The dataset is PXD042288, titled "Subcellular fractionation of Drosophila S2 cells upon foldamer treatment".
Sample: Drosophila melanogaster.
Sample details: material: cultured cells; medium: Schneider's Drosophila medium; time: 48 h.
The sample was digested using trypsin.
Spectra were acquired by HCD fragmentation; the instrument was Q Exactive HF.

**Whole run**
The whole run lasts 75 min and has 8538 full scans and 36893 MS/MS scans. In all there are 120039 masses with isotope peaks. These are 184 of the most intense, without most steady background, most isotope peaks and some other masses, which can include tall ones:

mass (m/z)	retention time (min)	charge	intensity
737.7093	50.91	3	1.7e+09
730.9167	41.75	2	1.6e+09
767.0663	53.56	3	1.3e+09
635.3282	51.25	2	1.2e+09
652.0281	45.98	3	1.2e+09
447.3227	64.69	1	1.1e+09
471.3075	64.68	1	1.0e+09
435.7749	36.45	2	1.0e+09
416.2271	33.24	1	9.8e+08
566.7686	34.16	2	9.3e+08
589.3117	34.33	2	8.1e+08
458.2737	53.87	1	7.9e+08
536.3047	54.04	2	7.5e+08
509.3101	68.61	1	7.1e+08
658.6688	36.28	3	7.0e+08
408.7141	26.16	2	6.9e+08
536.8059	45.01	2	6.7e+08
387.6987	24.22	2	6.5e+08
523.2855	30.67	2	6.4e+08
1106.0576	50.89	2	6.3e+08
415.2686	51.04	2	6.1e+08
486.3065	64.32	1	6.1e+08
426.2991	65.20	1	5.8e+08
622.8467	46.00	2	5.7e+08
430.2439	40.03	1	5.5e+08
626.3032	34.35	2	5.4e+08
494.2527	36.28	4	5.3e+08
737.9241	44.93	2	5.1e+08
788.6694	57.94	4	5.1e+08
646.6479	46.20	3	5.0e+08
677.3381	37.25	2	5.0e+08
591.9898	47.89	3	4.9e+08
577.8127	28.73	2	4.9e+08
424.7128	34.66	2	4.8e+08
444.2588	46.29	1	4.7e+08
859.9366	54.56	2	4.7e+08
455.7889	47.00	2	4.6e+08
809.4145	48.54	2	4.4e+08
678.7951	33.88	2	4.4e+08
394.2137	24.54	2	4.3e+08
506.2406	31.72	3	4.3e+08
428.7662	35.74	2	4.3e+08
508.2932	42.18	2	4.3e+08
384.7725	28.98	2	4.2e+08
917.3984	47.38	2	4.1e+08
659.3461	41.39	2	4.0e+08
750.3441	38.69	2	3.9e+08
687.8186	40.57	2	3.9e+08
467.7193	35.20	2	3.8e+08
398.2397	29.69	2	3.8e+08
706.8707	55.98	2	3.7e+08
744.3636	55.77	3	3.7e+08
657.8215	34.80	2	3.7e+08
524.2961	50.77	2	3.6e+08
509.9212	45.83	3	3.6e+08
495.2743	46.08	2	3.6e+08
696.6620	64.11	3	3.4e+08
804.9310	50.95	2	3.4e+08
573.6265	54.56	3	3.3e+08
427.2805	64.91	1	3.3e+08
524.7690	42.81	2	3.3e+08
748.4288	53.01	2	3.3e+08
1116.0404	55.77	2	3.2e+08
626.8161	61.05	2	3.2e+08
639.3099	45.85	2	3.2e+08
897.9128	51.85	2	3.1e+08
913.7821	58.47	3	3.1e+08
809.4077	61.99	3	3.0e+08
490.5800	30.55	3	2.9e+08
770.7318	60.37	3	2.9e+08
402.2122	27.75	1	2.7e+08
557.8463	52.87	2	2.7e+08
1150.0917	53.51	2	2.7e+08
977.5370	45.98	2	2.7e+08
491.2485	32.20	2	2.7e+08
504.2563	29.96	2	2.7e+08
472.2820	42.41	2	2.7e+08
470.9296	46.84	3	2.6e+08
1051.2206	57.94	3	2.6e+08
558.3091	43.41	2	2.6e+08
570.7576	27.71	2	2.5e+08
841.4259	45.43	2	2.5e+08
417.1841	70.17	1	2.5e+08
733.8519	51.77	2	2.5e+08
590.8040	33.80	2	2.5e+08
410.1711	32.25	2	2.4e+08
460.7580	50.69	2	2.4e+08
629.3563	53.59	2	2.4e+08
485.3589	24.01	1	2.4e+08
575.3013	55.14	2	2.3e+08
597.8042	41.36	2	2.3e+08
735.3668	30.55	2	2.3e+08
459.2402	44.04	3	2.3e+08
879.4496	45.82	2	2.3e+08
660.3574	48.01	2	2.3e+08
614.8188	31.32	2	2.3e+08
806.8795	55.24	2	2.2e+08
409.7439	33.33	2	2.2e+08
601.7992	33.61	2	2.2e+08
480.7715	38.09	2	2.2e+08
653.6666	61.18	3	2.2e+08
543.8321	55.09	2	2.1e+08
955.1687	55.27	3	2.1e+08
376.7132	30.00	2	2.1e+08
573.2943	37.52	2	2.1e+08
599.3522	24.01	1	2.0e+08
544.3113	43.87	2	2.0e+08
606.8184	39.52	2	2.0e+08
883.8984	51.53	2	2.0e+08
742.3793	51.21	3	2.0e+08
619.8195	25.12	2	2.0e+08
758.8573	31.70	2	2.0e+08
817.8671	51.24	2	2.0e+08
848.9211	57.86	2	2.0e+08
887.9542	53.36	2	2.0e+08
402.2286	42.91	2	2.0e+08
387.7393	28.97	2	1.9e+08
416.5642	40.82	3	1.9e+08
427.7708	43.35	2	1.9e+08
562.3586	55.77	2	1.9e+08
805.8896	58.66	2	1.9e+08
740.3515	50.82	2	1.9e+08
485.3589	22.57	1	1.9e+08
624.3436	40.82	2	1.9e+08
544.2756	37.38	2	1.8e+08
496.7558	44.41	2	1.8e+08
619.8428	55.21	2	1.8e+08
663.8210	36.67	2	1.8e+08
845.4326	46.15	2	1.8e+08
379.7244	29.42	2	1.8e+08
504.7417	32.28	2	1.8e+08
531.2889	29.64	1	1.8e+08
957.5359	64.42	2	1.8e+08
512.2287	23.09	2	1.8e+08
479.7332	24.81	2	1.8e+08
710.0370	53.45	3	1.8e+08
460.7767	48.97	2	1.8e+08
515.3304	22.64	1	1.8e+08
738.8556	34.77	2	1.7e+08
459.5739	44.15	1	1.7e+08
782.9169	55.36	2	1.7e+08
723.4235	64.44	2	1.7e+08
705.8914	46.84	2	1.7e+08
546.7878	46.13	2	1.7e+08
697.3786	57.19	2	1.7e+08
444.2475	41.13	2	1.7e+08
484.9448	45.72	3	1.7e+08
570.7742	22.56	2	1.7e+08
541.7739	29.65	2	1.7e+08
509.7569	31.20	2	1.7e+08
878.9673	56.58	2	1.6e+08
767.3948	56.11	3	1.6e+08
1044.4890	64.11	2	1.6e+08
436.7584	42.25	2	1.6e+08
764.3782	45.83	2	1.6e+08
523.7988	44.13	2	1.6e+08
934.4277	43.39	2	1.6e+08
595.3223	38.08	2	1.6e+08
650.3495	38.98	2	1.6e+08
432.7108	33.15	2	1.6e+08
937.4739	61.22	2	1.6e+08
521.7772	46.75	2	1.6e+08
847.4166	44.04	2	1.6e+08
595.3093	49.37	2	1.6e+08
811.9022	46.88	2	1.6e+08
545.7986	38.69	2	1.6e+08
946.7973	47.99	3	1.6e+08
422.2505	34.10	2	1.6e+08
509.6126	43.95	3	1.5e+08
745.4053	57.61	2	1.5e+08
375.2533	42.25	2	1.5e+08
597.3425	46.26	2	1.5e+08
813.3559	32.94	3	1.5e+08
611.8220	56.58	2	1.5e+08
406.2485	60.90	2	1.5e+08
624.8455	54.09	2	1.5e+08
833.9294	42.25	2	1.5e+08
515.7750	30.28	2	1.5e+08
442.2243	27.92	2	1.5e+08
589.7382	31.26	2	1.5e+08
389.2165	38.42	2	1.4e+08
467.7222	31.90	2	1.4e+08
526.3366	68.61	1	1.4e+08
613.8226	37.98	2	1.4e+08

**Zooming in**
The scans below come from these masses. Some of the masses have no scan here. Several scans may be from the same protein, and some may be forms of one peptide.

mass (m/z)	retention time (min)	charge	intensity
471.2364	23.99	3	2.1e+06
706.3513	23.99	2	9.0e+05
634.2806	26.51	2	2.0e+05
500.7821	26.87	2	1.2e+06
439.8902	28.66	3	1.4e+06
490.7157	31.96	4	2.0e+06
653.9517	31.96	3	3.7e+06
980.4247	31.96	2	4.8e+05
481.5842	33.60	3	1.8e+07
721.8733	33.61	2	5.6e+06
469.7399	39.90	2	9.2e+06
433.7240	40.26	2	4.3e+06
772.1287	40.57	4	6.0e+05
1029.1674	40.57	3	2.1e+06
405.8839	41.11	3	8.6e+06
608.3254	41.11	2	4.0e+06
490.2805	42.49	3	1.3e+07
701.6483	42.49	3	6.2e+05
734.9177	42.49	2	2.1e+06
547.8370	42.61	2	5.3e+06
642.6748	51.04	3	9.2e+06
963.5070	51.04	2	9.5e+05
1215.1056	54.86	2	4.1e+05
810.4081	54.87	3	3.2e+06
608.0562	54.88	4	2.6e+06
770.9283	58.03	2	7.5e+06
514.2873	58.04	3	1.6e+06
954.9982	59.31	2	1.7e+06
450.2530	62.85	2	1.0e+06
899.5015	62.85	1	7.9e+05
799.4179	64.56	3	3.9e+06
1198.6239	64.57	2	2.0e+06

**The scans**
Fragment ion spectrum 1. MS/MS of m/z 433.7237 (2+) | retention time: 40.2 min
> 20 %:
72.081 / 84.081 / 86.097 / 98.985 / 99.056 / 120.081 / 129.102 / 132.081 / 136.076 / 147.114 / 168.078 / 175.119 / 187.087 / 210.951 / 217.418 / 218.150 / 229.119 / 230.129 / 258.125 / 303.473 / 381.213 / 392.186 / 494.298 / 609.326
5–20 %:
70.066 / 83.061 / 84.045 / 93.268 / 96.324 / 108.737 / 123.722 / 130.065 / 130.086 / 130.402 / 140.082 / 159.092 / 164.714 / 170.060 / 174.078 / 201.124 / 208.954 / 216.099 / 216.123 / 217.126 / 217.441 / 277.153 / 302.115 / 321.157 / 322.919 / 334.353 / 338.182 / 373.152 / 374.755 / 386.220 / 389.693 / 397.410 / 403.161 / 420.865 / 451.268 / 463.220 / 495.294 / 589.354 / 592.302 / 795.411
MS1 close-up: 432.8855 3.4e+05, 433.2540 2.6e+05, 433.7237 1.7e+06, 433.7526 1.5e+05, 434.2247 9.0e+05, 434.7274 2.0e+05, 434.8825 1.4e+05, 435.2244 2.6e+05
Putative peptide: AWDIYAK, 99%
Source protein: Glutathione synthetase (Gss2, Q86B44)
Identified fragments:
| m/z | ion |
|---|---|
| 147.114 | y(1) |
| 218.150 | y(2) |
| 381.213 | y(3) |
| 494.298 | y(4) |
| 609.326 | y(5) |
| 795.411 | y(6) |
| 258.125 | b(2) |
| 373.152 | b(3) |
| 129.102 | y(1)-H2O |
| 130.086 | y(1)-NH3 |
| 201.124 | y(2)-NH3 |
| 592.302 | y(5)-NH3 |
| 389.693 | y(6)-NH3^2+ |
| 230.129 | a(2) |
| 392.186 | internal DIY |
| 463.220 | internal DIYA |
| 84.081 | immonium K-NH3 |
| 86.097 | immonium L/I |
| 136.076 | immonium Y |
| 159.092 | immonium W |

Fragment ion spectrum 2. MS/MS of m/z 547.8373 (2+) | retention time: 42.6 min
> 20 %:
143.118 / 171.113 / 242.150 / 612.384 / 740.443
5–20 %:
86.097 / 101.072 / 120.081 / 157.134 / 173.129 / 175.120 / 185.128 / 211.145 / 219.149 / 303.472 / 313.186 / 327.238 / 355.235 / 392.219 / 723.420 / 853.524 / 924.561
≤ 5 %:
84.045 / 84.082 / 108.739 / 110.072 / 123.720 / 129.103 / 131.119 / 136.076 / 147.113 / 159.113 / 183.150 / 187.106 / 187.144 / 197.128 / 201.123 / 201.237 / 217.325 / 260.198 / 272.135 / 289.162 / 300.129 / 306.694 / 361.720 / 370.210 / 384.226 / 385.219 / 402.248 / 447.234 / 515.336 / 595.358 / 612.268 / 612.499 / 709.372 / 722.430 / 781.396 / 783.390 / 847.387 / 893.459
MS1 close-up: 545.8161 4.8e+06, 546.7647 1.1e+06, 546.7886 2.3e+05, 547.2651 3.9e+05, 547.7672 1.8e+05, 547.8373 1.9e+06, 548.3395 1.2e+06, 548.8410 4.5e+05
Putative peptide: AVALQPIINR, 99%
Source protein: Glutathione synthetase (Gss2, Q86B44)
Identified fragments:
| m/z | ion |
|---|---|
| 175.120 | y(1) |
| 289.162 | y(2) |
| 402.248 | y(3) |
| 515.336 | y(4) |
| 612.384 | y(5) |
| 306.694 | y(5)^2+ |
| 740.443 | y(6) |
| 853.524 | y(7) |
| 924.561 | y(8) |
| 171.113 | b(2) |
| 242.150 | b(3) |
| 355.235 | b(4) |
| 272.135 | y(2)-NH3 |
| 385.219 | y(3)-NH3 |
| 595.358 | y(5)-NH3 |
| 723.420 | y(6)-NH3 |
| 143.118 | a(2) |
| 327.238 | a(4) |
| 157.134 | internal AL-CO |
| 183.150 | internal PI-CO |
| 185.128 | internal AL |
| 211.145 | internal PI |
| 313.186 | internal ALQ |
| 84.045 | immonium Q-NH3 |
| 86.097 | immonium L/I |
| 101.072 | immonium Q |

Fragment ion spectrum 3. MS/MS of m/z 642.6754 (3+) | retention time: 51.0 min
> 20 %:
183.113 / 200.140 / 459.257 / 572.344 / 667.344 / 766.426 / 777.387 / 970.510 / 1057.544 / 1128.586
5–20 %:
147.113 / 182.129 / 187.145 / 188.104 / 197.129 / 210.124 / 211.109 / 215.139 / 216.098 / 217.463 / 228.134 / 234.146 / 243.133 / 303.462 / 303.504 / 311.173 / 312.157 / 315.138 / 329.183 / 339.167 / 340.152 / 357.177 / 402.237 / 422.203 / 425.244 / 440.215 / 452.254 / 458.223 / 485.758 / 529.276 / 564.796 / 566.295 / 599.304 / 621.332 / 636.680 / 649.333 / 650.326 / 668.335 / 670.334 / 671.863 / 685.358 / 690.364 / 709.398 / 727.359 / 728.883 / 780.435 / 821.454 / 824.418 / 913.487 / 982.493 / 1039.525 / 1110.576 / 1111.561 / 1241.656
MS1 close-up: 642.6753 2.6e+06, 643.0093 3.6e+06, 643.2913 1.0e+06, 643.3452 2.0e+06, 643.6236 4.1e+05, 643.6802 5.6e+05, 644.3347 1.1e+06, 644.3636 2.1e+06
Putative peptide: QVEINTIASGFGHLGPASK, 99%
Source protein: Glutathione synthetase (Gss2, Q86B44)
Identified fragments:
| m/z | ion |
|---|---|
| 147.113 | y(1) |
| 234.146 | y(2) |
| 402.237 | y(4) |
| 459.257 | y(5) |
| 572.344 | y(6) |
| 709.398 | y(7) |
| 766.426 | y(8) |
| 913.487 | y(9) |
| 970.510 | y(10) |
| 485.758 | y(10)^2+ |
| 1057.544 | y(11) |
| 529.276 | y(11)^2+ |
| 1128.586 | y(12) |
| 564.796 | y(12)^2+ |
| 1241.656 | y(13) |
| 621.332 | y(13)^2+ |
| 671.863 | y(14)^2+ |
| 728.883 | y(15)^2+ |
| 228.134 | b(2) |
| 357.177 | b(3) |
| 685.358 | b(6) |
| 1039.525 | y(11)-H2O |
| 1110.576 | y(12)-H2O |
| 1111.561 | y(12)-NH3 |
| 210.124 | b(2)-H2O |
| 211.109 | b(2)-NH3 |
| 339.167 | b(3)-H2O |
| 340.152 | b(3)-NH3 |
| 452.254 | b(4)-H2O |
| 566.295 | b(5)-H2O |
| 667.344 | b(6)-H2O |
| 668.335 | b(6)-NH3 |
| 780.435 | b(7)-H2O |
| 200.140 | a(2) |
| 329.183 | a(3) |
| 636.680 | precursor-H2O^3+ |
| 187.145 | internal TI-CO |
| 188.104 | internal NT-CO |
| 197.129 | internal TI-H2O |
| 215.139 | internal TI |
| 216.098 | internal NT |
| 243.133 | internal EI |
| 458.223 | internal EINT |

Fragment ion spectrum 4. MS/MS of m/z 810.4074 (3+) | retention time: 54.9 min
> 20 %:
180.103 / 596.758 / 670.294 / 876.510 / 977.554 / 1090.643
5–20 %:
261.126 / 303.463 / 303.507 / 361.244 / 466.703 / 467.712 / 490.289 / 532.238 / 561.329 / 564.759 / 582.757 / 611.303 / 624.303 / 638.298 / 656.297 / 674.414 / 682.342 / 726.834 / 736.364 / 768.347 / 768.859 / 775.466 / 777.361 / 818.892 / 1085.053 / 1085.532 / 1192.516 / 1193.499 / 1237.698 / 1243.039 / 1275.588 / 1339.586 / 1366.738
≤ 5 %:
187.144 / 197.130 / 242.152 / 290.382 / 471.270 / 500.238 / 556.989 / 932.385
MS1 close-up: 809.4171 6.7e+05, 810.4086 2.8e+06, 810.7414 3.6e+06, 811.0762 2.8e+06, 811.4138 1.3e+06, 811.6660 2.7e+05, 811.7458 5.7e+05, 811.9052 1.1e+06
Putative peptide: LM(+15.99)HNVAHDEEFITTTLAETIK, 99%
Source protein: Glutathione synthetase (Gss2, Q86B44)
Identified fragments:
| m/z | ion |
|---|---|
| 361.244 | y(3) |
| 490.289 | y(4) |
| 561.329 | y(5) |
| 674.414 | y(6) |
| 775.466 | y(7) |
| 876.510 | y(8) |
| 977.554 | y(9) |
| 1090.643 | y(10) |
| 1237.698 | y(11) |
| 1366.738 | y(12) |
| 1085.053 | y(19)^2+ |
| 261.126 | b(2) |
| 611.303 | b(5) |
| 682.342 | b(6) |
| 467.712 | b(8)^2+ |
| 532.238 | b(9)^2+ |
| 1192.516 | b(10) |
| 596.758 | b(10)^2+ |
| 1339.586 | b(11) |
| 670.294 | b(11)^2+ |
| 726.834 | b(12)^2+ |
| 777.361 | b(13)^2+ |
| 1085.532 | b(19)^2+ |
| 197.130 | b(2)-CH4SO |
| 1275.588 | b(11)-CH4SO |
| 768.347 | b(13)-H2O^2+ |
| 768.859 | b(13)-NH3^2+ |
| 818.892 | b(14)-H2O^2+ |

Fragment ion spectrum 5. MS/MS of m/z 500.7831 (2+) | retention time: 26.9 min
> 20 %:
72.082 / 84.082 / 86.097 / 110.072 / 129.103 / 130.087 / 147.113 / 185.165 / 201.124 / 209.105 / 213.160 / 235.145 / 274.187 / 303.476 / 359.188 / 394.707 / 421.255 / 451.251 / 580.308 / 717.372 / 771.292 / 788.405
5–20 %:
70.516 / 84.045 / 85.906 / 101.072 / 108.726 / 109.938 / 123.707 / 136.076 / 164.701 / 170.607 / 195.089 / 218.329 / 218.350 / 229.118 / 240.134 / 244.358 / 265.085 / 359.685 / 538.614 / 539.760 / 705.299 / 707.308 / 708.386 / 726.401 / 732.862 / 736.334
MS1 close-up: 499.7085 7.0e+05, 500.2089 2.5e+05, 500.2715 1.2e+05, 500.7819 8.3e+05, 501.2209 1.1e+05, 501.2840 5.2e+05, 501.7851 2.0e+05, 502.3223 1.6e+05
Putative peptide: VLAHGFTQK, 99%
Source protein: Glutathione synthetase (Gss2, Q86B44)
Identified fragments:
| m/z | ion |
|---|---|
| 147.113 | y(1) |
| 580.308 | y(5) |
| 717.372 | y(6) |
| 359.188 | y(6)^2+ |
| 788.405 | y(7) |
| 394.707 | y(7)^2+ |
| 451.251 | y(8)^2+ |
| 213.160 | b(2) |
| 421.255 | b(4) |
| 726.401 | b(7) |
| 129.103 | y(1)-H2O |
| 130.087 | y(1)-NH3 |
| 708.386 | b(7)-H2O |
| 185.165 | a(2) |
| 195.089 | internal HG |
| 209.105 | internal AH |
| 72.082 | immonium V |
| 84.045 | immonium Q-NH3 |
| 84.082 | immonium K-NH3 |
| 86.097 | immonium L/I |
| 101.072 | immonium Q |
| 110.072 | immonium H |

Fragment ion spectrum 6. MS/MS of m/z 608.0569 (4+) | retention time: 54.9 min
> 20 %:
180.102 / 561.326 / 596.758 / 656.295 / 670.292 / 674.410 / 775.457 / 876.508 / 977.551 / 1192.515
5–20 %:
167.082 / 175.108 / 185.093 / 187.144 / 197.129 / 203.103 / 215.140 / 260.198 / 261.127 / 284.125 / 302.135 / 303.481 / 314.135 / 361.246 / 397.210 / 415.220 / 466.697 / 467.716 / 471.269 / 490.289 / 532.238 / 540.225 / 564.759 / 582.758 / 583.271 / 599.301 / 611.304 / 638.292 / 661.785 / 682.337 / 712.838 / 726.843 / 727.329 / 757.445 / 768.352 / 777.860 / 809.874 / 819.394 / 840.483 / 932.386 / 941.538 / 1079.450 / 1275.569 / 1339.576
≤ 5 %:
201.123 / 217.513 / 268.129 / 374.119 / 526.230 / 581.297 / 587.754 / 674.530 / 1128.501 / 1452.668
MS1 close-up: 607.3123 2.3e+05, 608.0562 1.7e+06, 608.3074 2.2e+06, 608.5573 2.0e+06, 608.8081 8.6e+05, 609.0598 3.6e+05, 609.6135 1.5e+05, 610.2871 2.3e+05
The same neutral mass as scan 4, in a different charge state and at about the same time. Shared peaks include that scan's b(12)^2+, y(3), y(4), y(5), y(6), y(7), y(8) and y(9).
Putative peptide: LM(+15.99)HNVAHDEEFITTTLAETIK, 99%
Source protein: Glutathione synthetase (Gss2, Q86B44)
Identified fragments:
| m/z | ion |
|---|---|
| 260.198 | y(2) |
| 361.246 | y(3) |
| 490.289 | y(4) |
| 561.326 | y(5) |
| 674.410 | y(6) |
| 775.457 | y(7) |
| 876.508 | y(8) |
| 977.551 | y(9) |
| 261.127 | b(2) |
| 611.304 | b(5) |
| 682.337 | b(6) |
| 819.394 | b(7) |
| 467.716 | b(8)^2+ |
| 532.238 | b(9)^2+ |
| 1192.515 | b(10) |
| 596.758 | b(10)^2+ |
| 1339.576 | b(11) |
| 670.292 | b(11)^2+ |
| 1452.668 | b(12) |
| 726.843 | b(12)^2+ |
| 757.445 | y(7)-H2O |
| 197.129 | b(2)-CH4SO |
| 587.754 | b(10)-H2O^2+ |
| 661.785 | b(11)-NH3^2+ |
| 768.352 | b(13)-H2O^2+ |
| 175.108 | internal TT-CO |
| 185.093 | internal TT-H2O |
| 187.144 | internal IT-CO |
| 203.103 | internal TT |
| 215.140 | internal IT |
| 284.125 | internal AET-H2O |
| 302.135 | internal AET |
| 374.119 | internal DEE |
| 415.220 | internal TLAE |

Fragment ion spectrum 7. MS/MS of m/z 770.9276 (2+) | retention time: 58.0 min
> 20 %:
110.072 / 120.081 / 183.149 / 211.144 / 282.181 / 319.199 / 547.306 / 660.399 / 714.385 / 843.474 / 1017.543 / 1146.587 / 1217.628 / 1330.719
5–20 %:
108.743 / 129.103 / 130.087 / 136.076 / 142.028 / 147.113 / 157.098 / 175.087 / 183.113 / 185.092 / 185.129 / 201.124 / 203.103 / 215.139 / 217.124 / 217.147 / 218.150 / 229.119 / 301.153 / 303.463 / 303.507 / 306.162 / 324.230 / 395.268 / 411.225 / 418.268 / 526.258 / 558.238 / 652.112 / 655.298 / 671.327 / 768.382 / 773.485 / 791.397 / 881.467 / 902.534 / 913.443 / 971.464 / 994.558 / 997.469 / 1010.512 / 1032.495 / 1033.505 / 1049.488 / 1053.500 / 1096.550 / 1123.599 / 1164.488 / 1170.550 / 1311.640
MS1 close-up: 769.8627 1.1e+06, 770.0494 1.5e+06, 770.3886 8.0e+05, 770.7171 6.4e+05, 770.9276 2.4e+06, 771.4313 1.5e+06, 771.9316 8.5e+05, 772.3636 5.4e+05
Putative peptide: LPLAEDELLEVTAK, 99%
Source protein: Glutathione synthetase (Gss2, Q86B44)
Identified fragments:
| m/z | ion |
|---|---|
| 147.113 | y(1) |
| 218.150 | y(2) |
| 319.199 | y(3) |
| 418.268 | y(4) |
| 547.306 | y(5) |
| 660.399 | y(6) |
| 773.485 | y(7) |
| 902.534 | y(8) |
| 1017.543 | y(9) |
| 1146.587 | y(10) |
| 1217.628 | y(11) |
| 1330.719 | y(12) |
| 714.385 | y(13)^2+ |
| 211.144 | b(2) |
| 324.230 | b(3) |
| 395.268 | b(4) |
| 768.382 | b(7) |
| 881.467 | b(8) |
| 994.558 | b(9) |
| 1123.599 | b(10) |
| 129.103 | y(1)-H2O |
| 130.087 | y(1)-NH3 |
| 201.124 | y(2)-NH3 |
| 183.149 | a(2) |
| 185.129 | internal LA |
| 229.119 | internal EV |
| 282.181 | internal PLA |
| 411.225 | internal PLAE |
| 655.298 | internal PLAEDE |

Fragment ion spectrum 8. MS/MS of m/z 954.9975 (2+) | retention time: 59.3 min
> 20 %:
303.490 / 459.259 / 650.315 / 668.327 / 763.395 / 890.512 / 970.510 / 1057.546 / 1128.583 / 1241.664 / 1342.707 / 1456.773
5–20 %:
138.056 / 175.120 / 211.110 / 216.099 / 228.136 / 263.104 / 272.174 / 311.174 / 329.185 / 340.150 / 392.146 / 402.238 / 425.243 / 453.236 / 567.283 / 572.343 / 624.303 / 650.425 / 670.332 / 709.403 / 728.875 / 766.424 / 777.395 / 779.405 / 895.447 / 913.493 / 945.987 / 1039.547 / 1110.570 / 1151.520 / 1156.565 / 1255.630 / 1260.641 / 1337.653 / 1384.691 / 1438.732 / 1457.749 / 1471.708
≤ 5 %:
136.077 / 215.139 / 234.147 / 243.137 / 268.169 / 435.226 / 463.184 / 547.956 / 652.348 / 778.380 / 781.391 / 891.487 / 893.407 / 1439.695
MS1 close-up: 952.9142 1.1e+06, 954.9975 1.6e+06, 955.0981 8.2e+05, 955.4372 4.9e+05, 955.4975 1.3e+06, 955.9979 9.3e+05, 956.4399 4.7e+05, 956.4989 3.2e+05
Against scan 3, this peptide measures about 17.02 Da lighter. Recurring here: scan 3's y(7), y(8), y(9), y(10), y(11), y(12), y(13) and y(15)^2+. Shifted by that mass: that scan's b(2) to 211.110, b(3) to 340.150, b(6) to 668.327.
Putative peptide: (-17.03)-QVEINTIASGFGHLGPASK, 99%
Source protein: Glutathione synthetase (Gss2, Q86B44)
Identified fragments:
| m/z | ion |
|---|---|
| 234.147 | y(2) |
| 402.238 | y(4) |
| 459.259 | y(5) |
| 572.343 | y(6) |
| 709.403 | y(7) |
| 766.424 | y(8) |
| 913.493 | y(9) |
| 970.510 | y(10) |
| 1057.546 | y(11) |
| 1128.583 | y(12) |
| 1241.664 | y(13) |
| 1342.707 | y(14) |
| 1456.773 | y(15) |
| 728.875 | y(15)^2+ |
| 211.110 | b(2) |
| 340.150 | b(3) |
| 453.236 | b(4) |
| 567.283 | b(5) |
| 668.327 | b(6) |
| 1337.653 | b(13) |
| 1039.547 | y(11)-H2O |
| 1110.570 | y(12)-H2O |
| 1438.732 | y(15)-H2O |
| 435.226 | b(4)-H2O |
| 650.315 | b(6)-H2O |
| 763.395 | b(7)-H2O |
| 425.243 | a(4) |
| 945.987 | precursor-H2O^2+ |
| 215.139 | internal TI |
| 216.099 | internal NT |
| 228.136 | internal IN |
| 243.137 | internal EI |
| 268.169 | internal LGP |
| 311.174 | internal INT-H2O |
| 329.185 | internal INT |

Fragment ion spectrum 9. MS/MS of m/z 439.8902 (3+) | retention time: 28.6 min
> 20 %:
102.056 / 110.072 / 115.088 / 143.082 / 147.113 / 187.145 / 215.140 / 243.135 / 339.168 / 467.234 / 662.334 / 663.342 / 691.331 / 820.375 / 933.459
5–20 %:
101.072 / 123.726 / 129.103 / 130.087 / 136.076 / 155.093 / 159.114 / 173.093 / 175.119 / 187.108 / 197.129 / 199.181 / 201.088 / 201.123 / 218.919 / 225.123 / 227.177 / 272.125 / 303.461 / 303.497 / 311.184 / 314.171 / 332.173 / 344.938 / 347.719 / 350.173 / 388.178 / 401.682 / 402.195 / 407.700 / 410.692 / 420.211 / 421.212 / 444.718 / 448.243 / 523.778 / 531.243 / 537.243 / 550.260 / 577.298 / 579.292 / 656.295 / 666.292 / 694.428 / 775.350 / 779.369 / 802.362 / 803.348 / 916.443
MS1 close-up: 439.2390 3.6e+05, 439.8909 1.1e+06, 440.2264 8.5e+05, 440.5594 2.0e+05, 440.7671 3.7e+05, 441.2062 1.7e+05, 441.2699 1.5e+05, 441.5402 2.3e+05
Putative peptide: unknown

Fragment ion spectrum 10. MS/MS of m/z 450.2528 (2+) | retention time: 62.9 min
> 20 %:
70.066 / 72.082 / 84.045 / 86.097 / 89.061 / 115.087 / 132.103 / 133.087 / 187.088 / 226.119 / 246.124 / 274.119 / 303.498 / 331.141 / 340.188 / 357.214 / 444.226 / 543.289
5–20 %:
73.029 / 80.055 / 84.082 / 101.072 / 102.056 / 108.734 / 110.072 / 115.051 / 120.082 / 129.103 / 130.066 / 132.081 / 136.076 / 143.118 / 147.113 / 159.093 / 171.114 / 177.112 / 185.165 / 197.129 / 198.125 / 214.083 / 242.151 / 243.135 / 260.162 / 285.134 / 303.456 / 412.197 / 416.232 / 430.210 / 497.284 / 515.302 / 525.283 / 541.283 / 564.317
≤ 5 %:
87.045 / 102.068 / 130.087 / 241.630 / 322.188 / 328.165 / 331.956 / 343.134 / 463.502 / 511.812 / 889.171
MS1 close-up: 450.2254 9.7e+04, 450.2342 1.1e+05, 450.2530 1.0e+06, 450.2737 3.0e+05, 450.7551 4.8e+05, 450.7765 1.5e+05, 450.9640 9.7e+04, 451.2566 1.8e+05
Putative peptide: SWGIVPQL, 99%
Source protein: UDP-glucose 6-dehydrogenase (sgl, O02373)
Identified fragments:
| m/z | ion |
|---|---|
| 132.103 | y(1) |
| 260.162 | y(2) |
| 357.214 | y(3) |
| 274.119 | b(2) |
| 331.141 | b(3) |
| 444.226 | b(4) |
| 543.289 | b(5) |
| 242.151 | y(2)-H2O |
| 243.135 | y(2)-NH3 |
| 340.188 | y(3)-NH3 |
| 525.283 | b(5)-H2O |
| 246.124 | a(2) |
| 416.232 | a(4) |
| 515.302 | a(5) |
| 143.118 | internal GI-CO |
| 171.114 | internal GI |
| 197.129 | internal VP |
| 198.125 | internal PQ-CO |
| 226.119 | internal PQ |
| 70.066 | immonium P |
| 72.082 | immonium V |
| 84.045 | immonium Q-NH3 |
| 86.097 | immonium L/I |
| 101.072 | immonium Q |
| 159.093 | immonium W |

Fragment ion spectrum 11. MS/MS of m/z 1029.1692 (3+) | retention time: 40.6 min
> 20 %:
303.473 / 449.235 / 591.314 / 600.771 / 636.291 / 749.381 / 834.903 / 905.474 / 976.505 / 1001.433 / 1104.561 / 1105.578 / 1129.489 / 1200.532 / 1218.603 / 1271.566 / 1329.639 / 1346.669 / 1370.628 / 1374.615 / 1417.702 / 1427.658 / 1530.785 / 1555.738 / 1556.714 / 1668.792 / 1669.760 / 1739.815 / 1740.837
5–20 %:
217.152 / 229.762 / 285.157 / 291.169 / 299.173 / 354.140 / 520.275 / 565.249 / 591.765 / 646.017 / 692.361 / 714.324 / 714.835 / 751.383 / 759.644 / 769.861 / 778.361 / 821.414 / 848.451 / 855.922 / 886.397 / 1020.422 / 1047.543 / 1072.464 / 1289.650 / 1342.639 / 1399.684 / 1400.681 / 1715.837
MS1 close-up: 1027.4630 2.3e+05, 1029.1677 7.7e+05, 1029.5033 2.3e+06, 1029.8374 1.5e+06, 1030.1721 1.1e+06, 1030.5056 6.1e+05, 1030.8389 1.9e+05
Putative peptide: TAAGEDRGQDAGAAVGQIAGANGAAGVGTAAGTGSK, 99%
Source protein: Glutathione synthetase (Gss2, Q86B44)
Identified fragments:
| m/z | ion |
|---|---|
| 291.169 | y(3) |
| 449.235 | y(5) |
| 520.275 | y(6) |
| 591.314 | y(7) |
| 692.361 | y(8) |
| 749.381 | y(9) |
| 848.451 | y(10) |
| 905.474 | y(11) |
| 976.505 | y(12) |
| 1047.543 | y(13) |
| 1104.561 | y(14) |
| 1218.603 | y(15) |
| 1289.650 | y(16) |
| 1346.669 | y(17) |
| 1417.702 | y(18) |
| 1530.785 | y(19) |
| 1715.837 | y(21) |
| 886.397 | b(9) |
| 1001.433 | b(10) |
| 1072.464 | b(11) |
| 1129.489 | b(12) |
| 565.249 | b(12)^2+ |
| 1200.532 | b(13) |
| 600.771 | b(13)^2+ |
| 1271.566 | b(14) |
| 636.291 | b(14)^2+ |
| 1370.628 | b(15) |
| 1427.658 | b(16) |
| 714.324 | b(16)^2+ |
| 1555.738 | b(17) |
| 778.361 | b(17)^2+ |
| 1668.792 | b(18) |
| 834.903 | b(18)^2+ |
| 1739.815 | b(19) |
| 1329.639 | y(17)-NH3 |
| 1399.684 | y(18)-H2O |
| 1400.681 | y(18)-NH3 |
| 821.414 | y(20)-NH3^2+ |
| 591.765 | b(13)-H2O^2+ |
| 1342.639 | a(15) |
| 285.157 | internal VGQ |
| 299.173 | internal GQI |

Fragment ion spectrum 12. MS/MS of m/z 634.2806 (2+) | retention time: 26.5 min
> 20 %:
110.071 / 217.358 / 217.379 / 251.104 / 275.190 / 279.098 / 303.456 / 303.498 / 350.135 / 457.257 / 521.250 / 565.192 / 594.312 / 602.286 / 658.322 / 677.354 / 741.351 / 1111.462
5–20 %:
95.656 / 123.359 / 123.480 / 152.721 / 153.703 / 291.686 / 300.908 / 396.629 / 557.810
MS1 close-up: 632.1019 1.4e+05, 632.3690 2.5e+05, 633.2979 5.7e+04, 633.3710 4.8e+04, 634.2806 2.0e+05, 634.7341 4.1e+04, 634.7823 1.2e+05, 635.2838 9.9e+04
Putative peptide: DYAIM(+15.99)HGAAM(+15.99)R, 90%
Source protein: Glutathione synthetase (Gss2, Q86B44)
Identified fragments:
| m/z | ion |
|---|---|
| 521.250 | y(5) |
| 658.322 | y(6) |
| 279.098 | b(2) |
| 350.135 | b(3) |
| 594.312 | y(6)-CH4SO |
| 741.351 | y(7)-CH4SO |
| 251.104 | a(2) |
| 602.286 | precursor-CH4SO^2+ |
| 110.071 | immonium H |

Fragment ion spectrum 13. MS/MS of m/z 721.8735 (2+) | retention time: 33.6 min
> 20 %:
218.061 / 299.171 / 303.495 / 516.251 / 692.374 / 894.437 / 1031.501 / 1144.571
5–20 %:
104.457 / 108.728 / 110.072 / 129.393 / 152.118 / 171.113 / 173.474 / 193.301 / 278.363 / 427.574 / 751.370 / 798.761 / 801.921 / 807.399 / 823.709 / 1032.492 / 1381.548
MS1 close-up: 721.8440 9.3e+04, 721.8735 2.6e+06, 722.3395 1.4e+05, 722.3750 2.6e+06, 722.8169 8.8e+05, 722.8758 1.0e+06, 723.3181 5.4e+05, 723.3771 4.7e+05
Putative peptide: AVQIHSDPYSAVR, 99%
Source protein: UDP-glucose 6-dehydrogenase (sgl, O02373)
Identified fragments:
| m/z | ion |
|---|---|
| 692.374 | y(6) |
| 807.399 | y(7) |
| 894.437 | y(8) |
| 1031.501 | y(9) |
| 516.251 | y(9)^2+ |
| 1144.571 | y(10) |
| 171.113 | b(2) |
| 299.171 | b(3) |
| 751.370 | b(7) |
| 110.072 | immonium H |

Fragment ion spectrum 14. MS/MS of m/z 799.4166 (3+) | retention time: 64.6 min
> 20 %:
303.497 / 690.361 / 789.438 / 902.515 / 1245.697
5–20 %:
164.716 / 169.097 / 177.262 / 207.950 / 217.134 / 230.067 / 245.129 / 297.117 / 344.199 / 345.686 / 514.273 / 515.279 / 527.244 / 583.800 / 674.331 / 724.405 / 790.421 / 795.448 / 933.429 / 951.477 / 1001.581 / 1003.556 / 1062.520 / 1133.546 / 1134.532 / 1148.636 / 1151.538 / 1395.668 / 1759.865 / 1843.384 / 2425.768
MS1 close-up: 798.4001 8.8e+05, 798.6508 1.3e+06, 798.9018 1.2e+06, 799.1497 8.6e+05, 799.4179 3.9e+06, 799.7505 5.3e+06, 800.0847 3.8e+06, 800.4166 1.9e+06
Putative peptide: TAFSPDSLNFAPFVLVPSSFPR, 90%
Source protein: Glutathione synthetase (Gss2, Q86B44)
Identified fragments:
| m/z | ion |
|---|---|
| 690.361 | y(6) |
| 345.686 | y(6)^2+ |
| 789.438 | y(7) |
| 902.515 | y(8) |
| 1001.581 | y(9) |
| 1148.636 | y(10) |
| 1245.697 | y(11) |
| 933.429 | b(9) |
| 1151.538 | b(11) |
| 1395.668 | b(13) |
| 245.129 | y(4)-NH3^2+ |
| 1133.546 | b(11)-H2O |
| 1134.532 | b(11)-NH3 |
| 169.097 | internal AP |
| 344.199 | internal PFV |

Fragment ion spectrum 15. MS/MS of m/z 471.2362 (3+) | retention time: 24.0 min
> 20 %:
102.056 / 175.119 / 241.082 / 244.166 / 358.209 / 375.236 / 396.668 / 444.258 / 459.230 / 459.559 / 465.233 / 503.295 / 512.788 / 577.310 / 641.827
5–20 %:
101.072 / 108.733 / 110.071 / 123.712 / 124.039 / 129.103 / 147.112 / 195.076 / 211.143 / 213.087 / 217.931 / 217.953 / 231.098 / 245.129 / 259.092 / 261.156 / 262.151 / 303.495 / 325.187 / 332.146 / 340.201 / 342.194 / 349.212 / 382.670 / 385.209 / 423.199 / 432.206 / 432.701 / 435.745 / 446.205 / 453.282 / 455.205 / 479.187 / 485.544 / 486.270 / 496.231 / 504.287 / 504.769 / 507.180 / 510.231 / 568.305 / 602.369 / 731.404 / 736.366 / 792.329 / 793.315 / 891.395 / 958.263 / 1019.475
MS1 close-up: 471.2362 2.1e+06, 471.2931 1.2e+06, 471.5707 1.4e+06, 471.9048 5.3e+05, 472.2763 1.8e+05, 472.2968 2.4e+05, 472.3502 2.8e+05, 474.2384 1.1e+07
Putative peptide: EEEHREVQLSR, 99%
Source protein: Glutathione synthetase (Gss2, Q86B44)
Identified fragments:
| m/z | ion |
|---|---|
| 175.119 | y(1) |
| 262.151 | y(2) |
| 375.236 | y(3) |
| 503.295 | y(4) |
| 602.369 | y(5) |
| 731.404 | y(6) |
| 444.258 | y(7)^2+ |
| 512.788 | y(8)^2+ |
| 342.194 | y(8)^3+ |
| 577.310 | y(9)^2+ |
| 385.209 | y(9)^3+ |
| 641.827 | y(10)^2+ |
| 259.092 | b(2) |
| 455.205 | b(7)^2+ |
| 245.129 | y(2)-NH3 |
| 358.209 | y(3)-NH3 |
| 486.270 | y(4)-NH3 |
| 435.745 | y(7)-NH3^2+ |
| 568.305 | y(9)-H2O^2+ |
| 241.082 | b(2)-H2O |
| 507.180 | b(4)-H2O |
| 332.146 | b(5)-H2O^2+ |
| 792.329 | b(6)-H2O |
| 793.315 | b(6)-NH3 |
| 396.668 | b(6)-H2O^2+ |
| 891.395 | b(7)-H2O |
| 446.205 | b(7)-H2O^2+ |
| 510.231 | b(8)-H2O^2+ |
| 102.056 | a(1) |
| 231.098 | a(2) |
| 465.233 | precursor-H2O^3+ |
| 101.072 | immonium Q |
| 110.071 | immonium H |

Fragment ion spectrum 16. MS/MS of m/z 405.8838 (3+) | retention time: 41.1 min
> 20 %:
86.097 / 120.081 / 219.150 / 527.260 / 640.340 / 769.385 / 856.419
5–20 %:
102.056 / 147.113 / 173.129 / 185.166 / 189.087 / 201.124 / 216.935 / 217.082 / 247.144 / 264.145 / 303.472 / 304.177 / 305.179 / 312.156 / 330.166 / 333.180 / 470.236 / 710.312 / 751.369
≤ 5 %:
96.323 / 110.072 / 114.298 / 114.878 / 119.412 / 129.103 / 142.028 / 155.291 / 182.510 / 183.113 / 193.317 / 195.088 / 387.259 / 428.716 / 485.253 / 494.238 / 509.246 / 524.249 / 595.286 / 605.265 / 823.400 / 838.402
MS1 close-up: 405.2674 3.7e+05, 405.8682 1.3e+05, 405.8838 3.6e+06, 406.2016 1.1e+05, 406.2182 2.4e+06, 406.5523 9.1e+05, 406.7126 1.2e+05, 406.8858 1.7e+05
Putative peptide: FVLSELGHADK, 99%
Source protein: Glutathione synthetase (Gss2, Q86B44)
Identified fragments:
| m/z | ion |
|---|---|
| 147.113 | y(1) |
| 333.180 | y(3) |
| 470.236 | y(4) |
| 527.260 | y(5) |
| 640.340 | y(6) |
| 769.385 | y(7) |
| 856.419 | y(8) |
| 428.716 | y(8)^2+ |
| 485.253 | y(9)^2+ |
| 247.144 | b(2) |
| 129.103 | y(1)-H2O |
| 509.246 | y(5)-H2O |
| 312.156 | y(6)-NH3^2+ |
| 751.369 | y(7)-H2O |
| 838.402 | y(8)-H2O |
| 219.150 | a(2) |
| 173.129 | internal LS-CO |
| 183.113 | internal LS-H2O |
| 189.087 | internal SE-CO |
| 195.088 | internal GH |
| 201.124 | internal LS |
| 217.082 | internal SE |
| 330.166 | internal LSE |
| 86.097 | immonium L/I |
| 102.056 | immonium E |
| 110.072 | immonium H |
| 120.081 | immonium F |

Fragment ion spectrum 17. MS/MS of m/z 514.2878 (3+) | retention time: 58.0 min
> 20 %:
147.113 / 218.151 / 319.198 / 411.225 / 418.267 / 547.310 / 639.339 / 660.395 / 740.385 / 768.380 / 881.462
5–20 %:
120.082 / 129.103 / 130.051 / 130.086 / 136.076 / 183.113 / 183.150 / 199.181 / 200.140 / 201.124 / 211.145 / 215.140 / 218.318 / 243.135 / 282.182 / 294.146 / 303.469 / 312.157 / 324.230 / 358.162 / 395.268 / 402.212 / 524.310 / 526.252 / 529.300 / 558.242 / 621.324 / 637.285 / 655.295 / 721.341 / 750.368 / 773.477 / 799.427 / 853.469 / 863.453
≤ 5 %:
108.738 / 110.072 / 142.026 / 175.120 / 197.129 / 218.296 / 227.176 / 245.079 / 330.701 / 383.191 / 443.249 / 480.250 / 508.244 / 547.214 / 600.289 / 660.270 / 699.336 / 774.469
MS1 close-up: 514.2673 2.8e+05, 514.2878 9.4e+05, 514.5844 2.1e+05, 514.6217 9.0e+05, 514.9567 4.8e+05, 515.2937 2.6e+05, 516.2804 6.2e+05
The same neutral mass as scan 7, at another charge and at about the same time. Shared peaks include that scan's b(8), y(1), y(2), y(3), y(4), y(5), y(6) and y(7).
Putative peptide: LPLAEDELLEVTAK, 95%
Source protein: Glutathione synthetase (Gss2, Q86B44)
Identified fragments:
| m/z | ion |
|---|---|
| 147.113 | y(1) |
| 218.151 | y(2) |
| 319.198 | y(3) |
| 418.267 | y(4) |
| 547.310 | y(5) |
| 660.395 | y(6) |
| 330.701 | y(6)^2+ |
| 773.477 | y(7) |
| 211.145 | b(2) |
| 324.230 | b(3) |
| 395.268 | b(4) |
| 524.310 | b(5) |
| 639.339 | b(6) |
| 768.380 | b(7) |
| 881.462 | b(8) |
| 129.103 | y(1)-H2O |
| 130.086 | y(1)-NH3 |
| 200.140 | y(2)-H2O |
| 201.124 | y(2)-NH3 |
| 529.300 | y(5)-H2O |
| 443.249 | y(8)-NH3^2+ |
| 621.324 | b(6)-H2O |
| 750.368 | b(7)-H2O |
| 863.453 | b(8)-H2O |
| 183.150 | a(2) |
| 740.385 | a(7) |
| 853.469 | a(8) |
| 199.181 | internal LL-CO |
| 215.140 | internal EL-CO |
| 227.176 | internal LL |
| 243.135 | internal EL |
| 245.079 | internal ED |
| 282.182 | internal PLA |
| 358.162 | internal DEL |
| 411.225 | internal PLAE |
| 526.252 | internal PLAED |
| 655.295 | internal PLAEDE |

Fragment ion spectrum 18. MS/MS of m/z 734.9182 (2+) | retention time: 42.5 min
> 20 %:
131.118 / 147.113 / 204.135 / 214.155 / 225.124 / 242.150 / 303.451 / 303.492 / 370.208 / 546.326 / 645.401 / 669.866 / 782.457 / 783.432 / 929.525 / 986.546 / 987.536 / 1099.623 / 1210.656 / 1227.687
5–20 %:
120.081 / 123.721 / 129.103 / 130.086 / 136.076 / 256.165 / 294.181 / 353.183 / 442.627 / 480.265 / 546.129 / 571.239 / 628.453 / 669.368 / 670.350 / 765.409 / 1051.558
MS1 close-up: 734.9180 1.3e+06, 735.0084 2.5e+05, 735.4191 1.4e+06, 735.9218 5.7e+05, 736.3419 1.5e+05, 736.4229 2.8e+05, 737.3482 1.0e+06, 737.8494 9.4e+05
Putative peptide: LQQIGFHVQTIGK, 99%
Source protein: UDP-glucose 6-dehydrogenase (sgl, O02373)
Identified fragments:
| m/z | ion |
|---|---|
| 147.113 | y(1) |
| 204.135 | y(2) |
| 546.326 | y(5) |
| 645.401 | y(6) |
| 782.457 | y(7) |
| 929.525 | y(8) |
| 986.546 | y(9) |
| 1099.623 | y(10) |
| 1227.687 | y(11) |
| 242.150 | b(2) |
| 370.208 | b(3) |
| 1051.558 | b(9) |
| 129.103 | y(1)-H2O |
| 130.086 | y(1)-NH3 |
| 1210.656 | y(11)-NH3 |
| 669.866 | y(12)-NH3^2+ |
| 225.124 | b(2)-NH3 |
| 353.183 | b(3)-NH3 |
| 669.368 | b(6)-H2O |
| 670.350 | b(6)-NH3 |
| 214.155 | a(2) |
| 120.081 | immonium F |

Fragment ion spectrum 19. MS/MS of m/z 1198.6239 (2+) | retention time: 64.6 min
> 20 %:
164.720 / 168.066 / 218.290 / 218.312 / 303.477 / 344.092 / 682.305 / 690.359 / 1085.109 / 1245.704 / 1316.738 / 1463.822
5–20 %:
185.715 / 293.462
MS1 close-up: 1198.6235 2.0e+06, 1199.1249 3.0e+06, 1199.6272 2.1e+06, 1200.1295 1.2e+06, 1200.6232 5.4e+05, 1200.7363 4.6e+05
Putative peptide: TAFSPDSLNFAPFVLVPSSFPR, 60%
Source protein: Glutathione synthetase (Gss2, Q86B44), if the peptide is right
Identified fragments:
| m/z | ion |
|---|---|
| 690.359 | y(6) |
| 1245.704 | y(11) |
| 1316.738 | y(12) |
| 1463.822 | y(13) |

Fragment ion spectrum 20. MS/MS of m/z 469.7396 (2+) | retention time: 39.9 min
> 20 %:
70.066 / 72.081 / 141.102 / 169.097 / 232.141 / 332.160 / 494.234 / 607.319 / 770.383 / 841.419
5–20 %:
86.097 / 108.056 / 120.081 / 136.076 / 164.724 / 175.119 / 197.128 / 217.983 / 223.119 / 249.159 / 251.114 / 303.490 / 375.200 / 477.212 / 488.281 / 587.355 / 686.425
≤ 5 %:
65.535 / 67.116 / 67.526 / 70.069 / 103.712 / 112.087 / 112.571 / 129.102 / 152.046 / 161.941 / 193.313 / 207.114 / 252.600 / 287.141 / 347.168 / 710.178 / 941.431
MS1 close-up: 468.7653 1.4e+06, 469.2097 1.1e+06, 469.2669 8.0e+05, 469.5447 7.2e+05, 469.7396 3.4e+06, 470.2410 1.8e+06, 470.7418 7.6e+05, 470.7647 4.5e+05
Putative peptide: PAYIFDGR, 99%
Source protein: UDP-glucose 6-dehydrogenase (sgl, O02373)
Identified fragments:
| m/z | ion |
|---|---|
| 175.119 | y(1) |
| 232.141 | y(2) |
| 347.168 | y(3) |
| 494.234 | y(4) |
| 607.319 | y(5) |
| 770.383 | y(6) |
| 841.419 | y(7) |
| 169.097 | b(2) |
| 332.160 | b(3) |
| 477.212 | y(4)-NH3 |
| 141.102 | a(2) |
| 70.066 | immonium P |
| 86.097 | immonium L/I |
| 112.087 | immonium R-NH3 |
| 120.081 | immonium F |
| 136.076 | immonium Y |

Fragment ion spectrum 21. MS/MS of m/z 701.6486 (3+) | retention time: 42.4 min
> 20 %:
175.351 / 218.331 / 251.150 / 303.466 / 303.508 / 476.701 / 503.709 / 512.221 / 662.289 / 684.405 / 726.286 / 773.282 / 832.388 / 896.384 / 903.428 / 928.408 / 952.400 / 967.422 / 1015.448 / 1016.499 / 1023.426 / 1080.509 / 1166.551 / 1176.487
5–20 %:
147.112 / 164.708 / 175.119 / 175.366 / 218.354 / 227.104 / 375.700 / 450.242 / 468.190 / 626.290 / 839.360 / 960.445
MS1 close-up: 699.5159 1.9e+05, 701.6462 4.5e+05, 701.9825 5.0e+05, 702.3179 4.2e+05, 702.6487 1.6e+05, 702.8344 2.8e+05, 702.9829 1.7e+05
Putative peptide: LHNM[+15.9949]PDNNALAGLC[+58.0055]DGM[+15.9949]VK, 90%
Source protein: Glutathione synthetase (Gss2, Q86B44)
Identified fragments:
| m/z | ion |
|---|---|
| 147.112 | y(1) |
| 450.242 | y(4) |
| 726.286 | y(6) |
| 839.360 | y(7) |
| 896.384 | y(8) |
| 967.422 | y(9) |
| 1080.509 | y(10) |
| 251.150 | b(2) |
| 512.221 | b(4) |
| 952.400 | b(8) |
| 476.701 | b(8)^2+ |
| 1023.426 | b(9) |
| 832.388 | y(8)-CH4SO |
| 903.428 | y(9)-CH4SO |
| 468.190 | b(8)-NH3^2+ |
| 503.709 | b(9)-NH3^2+ |

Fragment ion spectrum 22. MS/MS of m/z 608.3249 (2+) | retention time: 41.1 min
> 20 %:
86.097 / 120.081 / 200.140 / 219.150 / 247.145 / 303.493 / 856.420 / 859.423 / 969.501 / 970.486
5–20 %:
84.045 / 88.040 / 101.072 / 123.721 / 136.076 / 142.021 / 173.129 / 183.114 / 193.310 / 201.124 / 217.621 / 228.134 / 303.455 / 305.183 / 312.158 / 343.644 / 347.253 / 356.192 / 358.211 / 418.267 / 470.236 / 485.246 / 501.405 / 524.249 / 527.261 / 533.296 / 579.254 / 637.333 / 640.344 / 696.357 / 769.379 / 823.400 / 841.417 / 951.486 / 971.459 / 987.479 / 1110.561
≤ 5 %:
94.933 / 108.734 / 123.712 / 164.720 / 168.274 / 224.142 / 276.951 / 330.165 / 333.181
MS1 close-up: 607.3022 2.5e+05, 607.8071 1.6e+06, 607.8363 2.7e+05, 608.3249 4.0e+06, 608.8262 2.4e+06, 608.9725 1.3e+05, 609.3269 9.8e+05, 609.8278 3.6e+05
The same neutral mass as scan 16, at another charge and at about the same time. Recurring here: scan 16's b(2), y(3), y(4), y(5), y(6), y(7) and y(8).
Putative peptide: FVLSELGHADK, 99%
Source protein: Glutathione synthetase (Gss2, Q86B44)
Identified fragments:
| m/z | ion |
|---|---|
| 333.181 | y(3) |
| 470.236 | y(4) |
| 527.261 | y(5) |
| 640.344 | y(6) |
| 769.379 | y(7) |
| 856.420 | y(8) |
| 969.501 | y(9) |
| 247.145 | b(2) |
| 312.158 | y(6)-NH3^2+ |
| 951.486 | y(9)-H2O |
| 219.150 | a(2) |
| 173.129 | internal LS-CO |
| 183.114 | internal LS-H2O |
| 201.124 | internal LS |
| 330.165 | internal LSE |
| 84.045 | immonium E-H2O |
| 86.097 | immonium L/I |
| 88.040 | immonium D |
| 120.081 | immonium F |

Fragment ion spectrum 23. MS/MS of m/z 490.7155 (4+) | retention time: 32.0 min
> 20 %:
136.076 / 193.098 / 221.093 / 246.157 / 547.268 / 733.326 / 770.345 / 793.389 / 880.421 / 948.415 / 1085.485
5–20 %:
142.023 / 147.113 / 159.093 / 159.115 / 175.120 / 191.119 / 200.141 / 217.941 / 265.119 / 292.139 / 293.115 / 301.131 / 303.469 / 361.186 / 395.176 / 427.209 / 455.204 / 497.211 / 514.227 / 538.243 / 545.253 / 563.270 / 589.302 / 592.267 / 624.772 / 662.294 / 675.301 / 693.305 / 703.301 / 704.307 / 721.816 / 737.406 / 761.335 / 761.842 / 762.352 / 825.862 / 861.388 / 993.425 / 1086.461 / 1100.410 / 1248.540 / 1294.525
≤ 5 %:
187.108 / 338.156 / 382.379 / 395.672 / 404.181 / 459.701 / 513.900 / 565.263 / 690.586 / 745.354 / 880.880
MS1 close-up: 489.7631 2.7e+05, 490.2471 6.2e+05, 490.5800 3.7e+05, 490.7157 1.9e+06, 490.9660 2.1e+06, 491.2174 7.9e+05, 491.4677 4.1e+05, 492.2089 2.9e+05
Putative peptide: AGYEPGHYHSQADWDAR, 99%
Source protein: Glutathione synthetase (Gss2, Q86B44)
Identified fragments:
| m/z | ion |
|---|---|
| 175.120 | y(1) |
| 246.157 | y(2) |
| 361.186 | y(3) |
| 547.268 | y(4) |
| 662.294 | y(5) |
| 733.326 | y(6) |
| 861.388 | y(7) |
| 948.415 | y(8) |
| 1085.485 | y(9) |
| 1248.540 | y(10) |
| 624.772 | y(10)^2+ |
| 693.305 | y(11)^2+ |
| 721.816 | y(12)^2+ |
| 770.345 | y(13)^2+ |
| 513.900 | y(13)^3+ |
| 761.335 | y(13)-H2O^2+ |
| 825.862 | y(14)-H2O^2+ |
| 193.098 | internal GY-CO |
| 221.093 | internal GY |
| 265.119 | internal YE-CO |
| 292.139 | internal PGH |
| 293.115 | internal YE |
| 301.131 | internal HY |
| 455.204 | internal PGHY |
| 592.267 | internal PGHYH |
| 136.076 | immonium Y |
| 159.093 | immonium W |
| 761.842 | y(13)-H2O^2+ M+1 |

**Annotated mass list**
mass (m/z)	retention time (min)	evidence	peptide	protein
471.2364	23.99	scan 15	EEEHREVQLSR	Gss2
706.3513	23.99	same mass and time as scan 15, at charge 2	EEEHREVQLSR	Gss2
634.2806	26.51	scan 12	DYAIM(+15.99)HGAAM(+15.99)R	Gss2
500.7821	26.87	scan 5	VLAHGFTQK	Gss2
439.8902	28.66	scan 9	not assigned	-
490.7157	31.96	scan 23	AGYEPGHYHSQADWDAR	Gss2
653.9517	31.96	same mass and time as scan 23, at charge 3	AGYEPGHYHSQADWDAR	Gss2
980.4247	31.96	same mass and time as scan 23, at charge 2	AGYEPGHYHSQADWDAR	Gss2
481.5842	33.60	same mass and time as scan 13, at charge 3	AVQIHSDPYSAVR	sgl
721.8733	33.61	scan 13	AVQIHSDPYSAVR	sgl
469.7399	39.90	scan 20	PAYIFDGR	sgl
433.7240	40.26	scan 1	AWDIYAK	Gss2
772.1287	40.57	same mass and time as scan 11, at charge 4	TAAGEDRGQDAGAAVGQIAGANGAAGVGTAAGTGSK	Gss2
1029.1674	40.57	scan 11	TAAGEDRGQDAGAAVGQIAGANGAAGVGTAAGTGSK	Gss2
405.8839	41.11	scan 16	FVLSELGHADK	Gss2
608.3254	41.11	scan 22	FVLSELGHADK	Gss2
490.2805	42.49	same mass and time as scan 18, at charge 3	LQQIGFHVQTIGK	sgl
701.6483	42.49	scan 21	LHNM[+15.9949]PDNNALAGLC[+58.0055]DGM[+15.9949]VK	Gss2
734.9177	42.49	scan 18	LQQIGFHVQTIGK	sgl
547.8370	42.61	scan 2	AVALQPIINR	Gss2
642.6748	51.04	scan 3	QVEINTIASGFGHLGPASK	Gss2
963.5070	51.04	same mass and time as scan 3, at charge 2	QVEINTIASGFGHLGPASK	Gss2
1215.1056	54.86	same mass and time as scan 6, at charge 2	LM(+15.99)HNVAHDEEFITTTLAETIK	Gss2
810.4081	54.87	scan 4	LM(+15.99)HNVAHDEEFITTTLAETIK	Gss2
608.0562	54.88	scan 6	LM(+15.99)HNVAHDEEFITTTLAETIK	Gss2
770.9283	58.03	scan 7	LPLAEDELLEVTAK	Gss2
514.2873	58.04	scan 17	LPLAEDELLEVTAK	Gss2
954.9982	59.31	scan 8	(-17.03)-QVEINTIASGFGHLGPASK	Gss2
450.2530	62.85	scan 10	SWGIVPQL	sgl
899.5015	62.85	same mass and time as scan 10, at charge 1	SWGIVPQL	sgl
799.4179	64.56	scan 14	TAFSPDSLNFAPFVLVPSSFPR	Gss2
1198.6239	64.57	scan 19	TAFSPDSLNFAPFVLVPSSFPR (uncertain)	Gss2, if the peptide is right

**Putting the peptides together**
- Scans 1, 2, 3, 4, 5, 6, 7, 8, 11, 12, 14, 15, 16, 17, 21, 22 and 23: 13 peptides of Glutathione synthetase (Gss2, Q86B44). These scans cover residues 16-29, 32-42, 45-66, 72-102, 117-125, 151-197, 218-236, 241-277 and 346-362 of its 562 residues. Scan 19 may belong here too.
- Scans 10, 13, 18 and 20: 4 peptides of UDP-glucose 6-dehydrogenase (sgl, O02373). These scans cover residues 391-403, 432-439, 447-459 and 469-476 of its 476 residues.